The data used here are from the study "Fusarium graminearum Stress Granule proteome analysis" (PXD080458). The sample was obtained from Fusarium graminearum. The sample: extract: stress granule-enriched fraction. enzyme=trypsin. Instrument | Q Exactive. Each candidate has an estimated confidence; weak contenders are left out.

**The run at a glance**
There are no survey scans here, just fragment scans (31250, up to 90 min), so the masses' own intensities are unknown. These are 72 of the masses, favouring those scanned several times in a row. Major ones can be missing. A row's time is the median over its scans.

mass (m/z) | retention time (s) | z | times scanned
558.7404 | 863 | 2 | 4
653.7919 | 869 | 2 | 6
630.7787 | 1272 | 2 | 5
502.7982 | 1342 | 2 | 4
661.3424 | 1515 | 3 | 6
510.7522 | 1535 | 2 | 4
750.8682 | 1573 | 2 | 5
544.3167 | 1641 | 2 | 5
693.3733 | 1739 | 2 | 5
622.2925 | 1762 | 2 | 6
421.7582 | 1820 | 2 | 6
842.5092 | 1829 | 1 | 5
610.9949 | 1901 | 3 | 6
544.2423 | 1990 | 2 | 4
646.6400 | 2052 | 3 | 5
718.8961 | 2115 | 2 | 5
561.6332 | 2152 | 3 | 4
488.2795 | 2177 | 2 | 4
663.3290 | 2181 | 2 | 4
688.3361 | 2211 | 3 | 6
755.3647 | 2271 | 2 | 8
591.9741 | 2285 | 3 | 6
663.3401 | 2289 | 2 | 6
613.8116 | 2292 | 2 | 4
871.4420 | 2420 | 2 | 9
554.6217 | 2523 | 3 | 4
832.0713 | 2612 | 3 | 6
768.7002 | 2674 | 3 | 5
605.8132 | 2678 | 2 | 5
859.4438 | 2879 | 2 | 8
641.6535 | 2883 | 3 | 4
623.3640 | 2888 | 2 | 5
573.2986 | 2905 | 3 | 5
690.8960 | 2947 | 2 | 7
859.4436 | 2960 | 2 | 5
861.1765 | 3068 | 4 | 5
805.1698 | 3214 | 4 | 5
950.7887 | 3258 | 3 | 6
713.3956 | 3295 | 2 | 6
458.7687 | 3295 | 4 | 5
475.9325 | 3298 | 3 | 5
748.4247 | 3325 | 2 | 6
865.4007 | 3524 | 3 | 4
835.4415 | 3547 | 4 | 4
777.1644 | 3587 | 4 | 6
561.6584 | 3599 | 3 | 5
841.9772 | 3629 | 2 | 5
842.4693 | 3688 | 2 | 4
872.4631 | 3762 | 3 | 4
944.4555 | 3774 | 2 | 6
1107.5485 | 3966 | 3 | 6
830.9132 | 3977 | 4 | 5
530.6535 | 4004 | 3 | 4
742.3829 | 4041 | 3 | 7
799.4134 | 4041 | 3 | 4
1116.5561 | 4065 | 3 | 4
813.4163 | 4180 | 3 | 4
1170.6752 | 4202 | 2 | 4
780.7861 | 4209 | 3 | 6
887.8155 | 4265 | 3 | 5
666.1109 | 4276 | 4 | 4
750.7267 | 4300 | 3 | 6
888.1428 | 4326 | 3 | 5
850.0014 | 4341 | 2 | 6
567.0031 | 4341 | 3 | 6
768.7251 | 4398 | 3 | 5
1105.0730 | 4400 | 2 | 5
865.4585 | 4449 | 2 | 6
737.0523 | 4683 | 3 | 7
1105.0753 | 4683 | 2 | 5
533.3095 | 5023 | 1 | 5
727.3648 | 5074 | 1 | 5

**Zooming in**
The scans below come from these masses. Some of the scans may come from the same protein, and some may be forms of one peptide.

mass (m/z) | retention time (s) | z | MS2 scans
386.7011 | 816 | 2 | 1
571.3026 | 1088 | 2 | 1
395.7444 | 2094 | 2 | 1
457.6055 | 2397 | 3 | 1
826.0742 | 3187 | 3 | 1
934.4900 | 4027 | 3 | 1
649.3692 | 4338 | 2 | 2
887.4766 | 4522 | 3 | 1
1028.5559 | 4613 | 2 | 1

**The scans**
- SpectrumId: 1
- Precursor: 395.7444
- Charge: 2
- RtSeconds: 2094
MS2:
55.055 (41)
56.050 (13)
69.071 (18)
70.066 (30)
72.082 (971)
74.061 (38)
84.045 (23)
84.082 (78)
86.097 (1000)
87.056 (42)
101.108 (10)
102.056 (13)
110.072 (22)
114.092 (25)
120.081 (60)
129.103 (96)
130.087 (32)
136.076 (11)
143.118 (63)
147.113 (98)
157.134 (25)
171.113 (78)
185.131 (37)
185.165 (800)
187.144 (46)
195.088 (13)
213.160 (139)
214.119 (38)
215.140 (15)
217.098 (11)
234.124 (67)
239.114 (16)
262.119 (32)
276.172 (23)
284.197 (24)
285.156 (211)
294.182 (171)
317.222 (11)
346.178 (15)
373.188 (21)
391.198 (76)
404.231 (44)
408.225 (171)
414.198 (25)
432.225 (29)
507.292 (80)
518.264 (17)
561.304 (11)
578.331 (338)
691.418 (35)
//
Best candidate: VIAVNFK
Reliability: 99%
Lower-ranked matches: none close
Identified fragments: 72.082 [imm V]; 84.082 [imm K-NH3]; 86.097 [imm L/I]; 87.056 [imm N]; 101.108 [imm K]; 120.081 [imm F]; 129.103 [y1-H2O]; 130.087 [y1-NH3]; 143.118 [internal AV-CO]; 147.113 [y1]; 157.134 [internal IA-CO]; 171.113 [internal AV]; 185.131 [internal IA]; 185.165 [a2]; 213.160 [b2]; 214.119 [internal VN]; 234.124 [internal NF-CO]; 262.119 [internal NF]; 276.172 [y2-H2O]; 284.197 [b3]; 285.156 [internal AVN]; 294.182 [y2]; 391.198 [y3-NH3]; 408.225 [y3]; 432.225 [internal AVNF]; 507.292 [y4]; 561.304 [y5-NH3]; 578.331 [y5]; 691.418 [y6]

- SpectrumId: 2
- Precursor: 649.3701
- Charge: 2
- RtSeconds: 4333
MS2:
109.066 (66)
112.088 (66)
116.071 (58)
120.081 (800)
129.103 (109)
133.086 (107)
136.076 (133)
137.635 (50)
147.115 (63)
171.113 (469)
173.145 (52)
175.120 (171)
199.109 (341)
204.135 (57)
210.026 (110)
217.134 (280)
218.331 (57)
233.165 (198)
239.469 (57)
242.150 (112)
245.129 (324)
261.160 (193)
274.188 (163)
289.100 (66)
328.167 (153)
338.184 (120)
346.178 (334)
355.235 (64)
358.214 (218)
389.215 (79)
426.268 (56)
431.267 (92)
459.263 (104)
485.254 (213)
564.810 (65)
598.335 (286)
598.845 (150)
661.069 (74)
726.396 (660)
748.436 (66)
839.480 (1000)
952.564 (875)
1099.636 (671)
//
Best candidate: TPFLLQLFYR
Reliability: 99%
Lower-ranked matches: none close
Identified fragments: 112.088 [imm R-NH3]; 120.081 [imm F]; 136.076 [imm Y]; 171.113 [a2]; 175.120 [y1]; 199.109 [b2]; 217.134 [internal PF-CO]; 233.165 [internal FL-CO]; 242.150 [internal LQ]; 245.129 [internal PF]; 261.160 [internal FL]; 328.167 [b3-H2O]; 338.184 [y2]; 346.178 [b3]; 355.235 [internal LLQ]; 358.214 [internal PFL]; 431.267 [a4]; 459.263 [b4]; 485.254 [y3]; 598.335 [y4]; 598.845 [y9(2+)]; 726.396 [y5]; 839.480 [y6]; 952.564 [y7]; 1099.636 [y8]

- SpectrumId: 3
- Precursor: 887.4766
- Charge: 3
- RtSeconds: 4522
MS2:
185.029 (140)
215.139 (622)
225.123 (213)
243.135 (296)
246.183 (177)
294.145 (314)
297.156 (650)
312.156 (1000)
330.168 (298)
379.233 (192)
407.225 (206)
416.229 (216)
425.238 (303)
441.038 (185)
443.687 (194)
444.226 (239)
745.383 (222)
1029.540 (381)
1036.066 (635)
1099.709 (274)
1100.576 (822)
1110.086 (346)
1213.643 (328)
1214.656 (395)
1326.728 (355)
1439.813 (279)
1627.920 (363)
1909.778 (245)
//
Best candidate: EISLFPAQFSTLLLAYDKTEFVK
Reliability: 90%
Lower-ranked matches: none close
Identified fragments: 215.139 [a2]; 225.123 [b2-H2O]; 243.135 [b2]; 246.183 [y2]; 297.156 [internal PAQ]; 312.156 [b3-H2O]; 330.168 [b3]; 425.238 [b4-H2O]; 444.226 [internal FPAQ]; 1029.540 [y8]; 1036.066 [y18(2+)]; 1100.576 [y9]; 1213.643 [y10]; 1214.656 [y10 iso1]; 1326.728 [y11]; 1439.813 [y12]; 1627.920 [y14]

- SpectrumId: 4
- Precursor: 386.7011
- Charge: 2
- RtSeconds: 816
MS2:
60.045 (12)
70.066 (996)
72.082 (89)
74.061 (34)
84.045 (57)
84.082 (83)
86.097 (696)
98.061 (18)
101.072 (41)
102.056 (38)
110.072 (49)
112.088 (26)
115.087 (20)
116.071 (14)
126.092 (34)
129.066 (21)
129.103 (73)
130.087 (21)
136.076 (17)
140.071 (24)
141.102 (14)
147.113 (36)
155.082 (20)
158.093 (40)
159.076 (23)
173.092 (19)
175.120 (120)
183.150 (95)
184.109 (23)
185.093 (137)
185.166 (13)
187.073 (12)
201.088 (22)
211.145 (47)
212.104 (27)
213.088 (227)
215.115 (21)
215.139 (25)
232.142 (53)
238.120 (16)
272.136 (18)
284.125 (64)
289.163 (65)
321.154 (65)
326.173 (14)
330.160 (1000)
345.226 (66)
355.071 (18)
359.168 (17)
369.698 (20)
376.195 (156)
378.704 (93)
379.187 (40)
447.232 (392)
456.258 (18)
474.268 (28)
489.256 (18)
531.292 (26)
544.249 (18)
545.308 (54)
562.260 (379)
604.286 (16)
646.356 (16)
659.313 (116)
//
Best candidate: LPDASGGR
Reliability: 99%
Lower-ranked matches: none close
Identified fragments: 60.045 [imm S]; 70.066 [imm P]; 86.097 [imm L/I]; 112.088 [imm R-NH3]; 158.093 [y1-NH3]; 159.076 [internal AS]; 175.120 [y1]; 183.150 [a2]; 185.093 [internal PD-CO]; 187.073 [internal DA]; 211.145 [b2]; 213.088 [internal PD]; 215.115 [y2-NH3]; 232.142 [y2]; 272.136 [y3-NH3]; 284.125 [internal PDA]; 289.163 [y3]; 321.154 [y7-H2O(2+)]; 326.173 [b3]; 330.160 [y7(2+)]; 359.168 [y4-NH3]; 376.195 [y4]; 447.232 [y5]; 544.249 [y6-H2O]; 562.260 [y6]; 659.313 [y7]

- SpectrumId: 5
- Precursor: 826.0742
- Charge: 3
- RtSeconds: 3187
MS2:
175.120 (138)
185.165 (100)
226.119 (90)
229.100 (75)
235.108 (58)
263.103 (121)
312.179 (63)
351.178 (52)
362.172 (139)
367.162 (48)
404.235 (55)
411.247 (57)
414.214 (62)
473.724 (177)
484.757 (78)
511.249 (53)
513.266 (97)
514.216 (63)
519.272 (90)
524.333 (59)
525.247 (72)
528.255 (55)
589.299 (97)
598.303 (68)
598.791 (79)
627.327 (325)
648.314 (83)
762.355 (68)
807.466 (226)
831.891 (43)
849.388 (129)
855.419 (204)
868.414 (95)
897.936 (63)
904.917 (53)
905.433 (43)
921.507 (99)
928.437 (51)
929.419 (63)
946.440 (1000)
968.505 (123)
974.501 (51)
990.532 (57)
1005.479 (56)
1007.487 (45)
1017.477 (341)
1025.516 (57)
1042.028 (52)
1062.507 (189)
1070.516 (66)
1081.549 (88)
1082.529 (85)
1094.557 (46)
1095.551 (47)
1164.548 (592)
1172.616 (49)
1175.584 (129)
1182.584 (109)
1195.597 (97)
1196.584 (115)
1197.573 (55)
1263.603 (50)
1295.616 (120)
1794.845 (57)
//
Best candidate: YIHNVPMIGSTVFAPSNEAWSR
Reliability: 99%
Lower-ranked matches: none close
Identified fragments: 175.120 [y1]; 229.100 [internal PM]; 351.178 [internal HNV]; 414.214 [b3]; 473.724 [y8(2+)]; 484.757 [b8(2+)]; 513.266 [b9(2+)]; 519.272 [y4]; 528.255 [b4]; 598.303 [b11-H2O(2+)]; 598.791 [b11-NH3(2+)]; 627.327 [b5]; 648.314 [y5]; 762.355 [y6]; 849.388 [y7]; 855.419 [b7]; 868.414 [y16-NH3(2+)]; 928.437 [y8-H2O]; 929.419 [y8-NH3]; 946.440 [y8]; 968.505 [b8]; 1017.477 [y9]; 1094.557 [b10-H2O]; 1095.551 [b10-H2O iso1]; 1164.548 [y10]; 1195.597 [b11-H2O]; 1196.584 [b11-NH3]; 1263.603 [y11]

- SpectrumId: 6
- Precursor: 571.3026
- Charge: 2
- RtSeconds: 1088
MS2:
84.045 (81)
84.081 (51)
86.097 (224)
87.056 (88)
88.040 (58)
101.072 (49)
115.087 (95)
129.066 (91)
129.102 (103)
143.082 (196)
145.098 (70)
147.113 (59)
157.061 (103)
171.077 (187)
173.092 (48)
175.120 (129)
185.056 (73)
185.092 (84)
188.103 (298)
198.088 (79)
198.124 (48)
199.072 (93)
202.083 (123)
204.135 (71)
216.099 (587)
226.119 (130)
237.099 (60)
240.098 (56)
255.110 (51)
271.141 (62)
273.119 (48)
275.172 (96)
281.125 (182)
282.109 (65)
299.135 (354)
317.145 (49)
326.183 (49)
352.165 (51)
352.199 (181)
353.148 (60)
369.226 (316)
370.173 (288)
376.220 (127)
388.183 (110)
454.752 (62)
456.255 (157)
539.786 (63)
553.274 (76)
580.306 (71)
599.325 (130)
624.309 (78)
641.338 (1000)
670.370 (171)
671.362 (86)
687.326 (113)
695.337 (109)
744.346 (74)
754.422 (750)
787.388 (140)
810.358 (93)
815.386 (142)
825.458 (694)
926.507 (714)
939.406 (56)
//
Best candidate: NTTAIANSPPR
Reliability: 99%
Lower-ranked matches: none close
Identified fragments: 86.097 [imm L/I]; 87.056 [a1]; 145.098 [internal TA-CO]; 173.092 [internal TA]; 175.120 [y1]; 185.092 [internal SP]; 188.103 [a2]; 198.088 [b2-H2O]; 199.072 [b2-NH3]; 202.083 [internal NS]; 216.099 [b2]; 255.110 [internal ANS-H2O]; 273.119 [internal ANS]; 299.135 [b3-H2O]; 317.145 [b3]; 352.199 [y3-NH3]; 369.226 [y3]; 370.173 [b4-H2O]; 388.183 [b4]; 454.752 [y9-H2O(2+)]; 456.255 [y4]; 553.274 [y5-NH3]; 624.309 [y6-NH3]; 641.338 [y6]; 754.422 [y7]; 825.458 [y8]; 926.507 [y9]

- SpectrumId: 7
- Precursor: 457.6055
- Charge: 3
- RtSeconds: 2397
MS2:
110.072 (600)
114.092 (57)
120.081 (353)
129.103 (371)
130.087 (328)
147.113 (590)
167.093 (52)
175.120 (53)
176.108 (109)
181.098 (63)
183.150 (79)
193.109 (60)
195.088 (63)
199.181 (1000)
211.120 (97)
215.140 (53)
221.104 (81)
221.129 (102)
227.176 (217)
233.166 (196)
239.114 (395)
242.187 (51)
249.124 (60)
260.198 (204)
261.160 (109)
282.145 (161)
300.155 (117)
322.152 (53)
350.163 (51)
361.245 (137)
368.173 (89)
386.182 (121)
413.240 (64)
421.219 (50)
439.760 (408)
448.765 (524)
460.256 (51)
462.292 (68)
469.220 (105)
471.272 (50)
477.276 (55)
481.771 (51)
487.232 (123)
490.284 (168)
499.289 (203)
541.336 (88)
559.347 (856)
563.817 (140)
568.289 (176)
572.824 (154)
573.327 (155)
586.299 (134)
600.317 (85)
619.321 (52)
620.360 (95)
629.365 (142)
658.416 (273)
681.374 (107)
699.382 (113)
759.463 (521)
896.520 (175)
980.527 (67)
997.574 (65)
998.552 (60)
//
Best candidate: ILFTHTVPTTLK
Reliability: 99%
Lower-ranked matches: none close
Identified fragments: 110.072 [imm H]; 120.081 [imm F]; 129.103 [y1-H2O]; 130.087 [y1-NH3]; 147.113 [y1]; 199.181 [a2]; 211.120 [internal TH-CO]; 215.140 [internal TL]; 221.104 [internal TH-H2O]; 221.129 [internal FT-CO]; 227.176 [b2]; 233.166 [internal LF-CO]; 239.114 [internal TH]; 242.187 [y2-H2O]; 249.124 [internal FT]; 260.198 [y2]; 261.160 [internal LF]; 282.145 [internal PTT-H2O]; 300.155 [internal PTT]; 361.245 [y3]; 368.173 [internal FTH-H2O]; 386.182 [internal FTH]; 413.240 [internal PTTL]; 439.760 [y8-H2O(2+)]; 448.765 [y8(2+)]; 462.292 [y4]; 487.232 [internal FTHT]; 490.284 [y9-H2O(2+)]; 499.289 [y9(2+)]; 541.336 [y5-H2O]; 559.347 [y5]; 563.817 [y10-H2O(2+)]; 572.824 [y10(2+)]; 573.327 [y10(2+) iso1]; 620.360 [y11-H2O(2+)]; 629.365 [y11(2+)]; 658.416 [y6]; 759.463 [y7]; 896.520 [y8]; 997.574 [y9]

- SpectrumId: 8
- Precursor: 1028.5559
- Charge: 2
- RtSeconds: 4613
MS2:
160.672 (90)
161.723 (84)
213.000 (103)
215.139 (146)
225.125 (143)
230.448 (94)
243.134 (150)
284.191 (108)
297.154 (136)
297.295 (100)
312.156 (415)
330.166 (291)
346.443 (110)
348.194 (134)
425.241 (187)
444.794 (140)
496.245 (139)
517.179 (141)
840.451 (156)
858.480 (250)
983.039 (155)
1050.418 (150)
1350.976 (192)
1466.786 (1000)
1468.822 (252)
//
Best candidate: EISLFPAQFSTLLLAYDK
Reliability: 60%
Lower-ranked matches: none close
Identified fragments: 215.139 [a2]; 225.125 [b2-H2O]; 243.134 [b2]; 297.154 [internal PAQ]; 312.156 [b3-H2O]; 330.166 [b3]; 348.194 [internal SLF]; 425.241 [b4-H2O]; 496.245 [y4]; 1466.786 [y13]

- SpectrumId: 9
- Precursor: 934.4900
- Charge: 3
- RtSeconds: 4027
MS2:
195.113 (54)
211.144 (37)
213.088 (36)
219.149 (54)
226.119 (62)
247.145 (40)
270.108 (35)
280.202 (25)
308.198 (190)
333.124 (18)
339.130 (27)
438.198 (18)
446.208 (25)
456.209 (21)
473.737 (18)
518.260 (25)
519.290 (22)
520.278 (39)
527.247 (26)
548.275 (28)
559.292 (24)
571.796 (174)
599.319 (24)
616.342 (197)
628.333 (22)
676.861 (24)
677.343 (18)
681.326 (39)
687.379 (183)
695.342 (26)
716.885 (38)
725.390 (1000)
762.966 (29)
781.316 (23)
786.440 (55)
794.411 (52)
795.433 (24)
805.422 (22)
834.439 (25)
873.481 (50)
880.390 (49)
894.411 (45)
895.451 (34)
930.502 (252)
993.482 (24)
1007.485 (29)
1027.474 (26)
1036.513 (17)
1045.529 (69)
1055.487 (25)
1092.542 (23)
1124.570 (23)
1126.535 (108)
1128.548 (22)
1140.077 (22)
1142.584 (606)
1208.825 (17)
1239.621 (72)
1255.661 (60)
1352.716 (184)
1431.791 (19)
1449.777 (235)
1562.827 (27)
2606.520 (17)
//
Best candidate: FVVGDYITC(+57.02)AILPPLPDGSVAPASSVR
Reliability: 99%
Lower-ranked matches: none close
Identified fragments: 195.113 [internal PP]; 211.144 [internal LP]; 213.088 [internal PD]; 219.149 [a2]; 247.145 [b2]; 270.108 [internal PDG]; 308.198 [internal LPP]; 333.124 [internal TC(+57.02)A]; 446.208 [internal ITC(+57.02)A]; 456.209 [internal PDGSV]; 518.260 [b5]; 519.290 [y5]; 520.278 [internal PPLPD]; 527.247 [internal PDGSVA]; 571.796 [y12(2+)]; 599.319 [y6-NH3]; 616.342 [y6]; 628.333 [y13(2+)]; 676.861 [y14(2+)]; 681.326 [b6]; 687.379 [y7]; 725.390 [y15(2+)]; 786.440 [y8]; 794.411 [b7]; 873.481 [y9]; 895.451 [b8]; 930.502 [y10]; 1045.529 [y11]; 1055.487 [b9]; 1124.570 [y12-H2O]; 1126.535 [b10]; 1142.584 [y12]; 1239.621 [b11]; 1255.661 [y13]; 1449.777 [y15]

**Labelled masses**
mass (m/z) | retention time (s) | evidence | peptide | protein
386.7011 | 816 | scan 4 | LPDASGGR | Histone deacetylase complex subunit SAP18 (A0A4U9ERS0)
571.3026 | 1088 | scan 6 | NTTAIANSPPR | Histone deacetylase complex subunit SAP18 (A0A4U9ERS0)
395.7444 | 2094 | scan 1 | VIAVNFK | FAS1 domain-containing protein (A0A2H3GWL7)
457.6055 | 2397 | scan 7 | ILFTHTVPTTLK | FAS1 domain-containing protein (A0A2H3GWL7)
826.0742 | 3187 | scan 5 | YIHNVPMIGSTVFAPSNEAWSR | FAS1 domain-containing protein (A0A2H3GWL7)
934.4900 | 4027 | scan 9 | FVVGDYITC(+57.02)AILPPLPDGSVAPASSVR | Histone deacetylase complex subunit SAP18 (A0A4U9ERS0)
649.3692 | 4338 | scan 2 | TPFLLQLFYR | Histone deacetylase complex subunit SAP18 (A0A4U9ERS0)
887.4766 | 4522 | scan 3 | EISLFPAQFSTLLLAYDKTEFVK | FAS1 domain-containing protein (A0A2H3GWL7)
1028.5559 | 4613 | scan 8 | EISLFPAQFSTLLLAYDK (uncertain) | FAS1 domain-containing protein (A0A2H3GWL7), if the peptide is right

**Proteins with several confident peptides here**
- Scans 1, 3, 5 and 7: 4 peptides of FAS1 domain-containing protein (FUG_LOCUS220910, A0A2H3GWL7, Gibberella zeae). These scans cover residues 181-192, 220-226 and 248-292 of its 446 residues. Scan 8 may belong here too.
- Scans 2, 4, 6 and 9: 4 peptides of Histone deacetylase complex subunit SAP18 (FUG_LOCUS477613, A0A4U9ERS0, Gibberella zeae). These scans cover residues 14-23, 87-97, 141-167 and 213-220 of its 227 residues.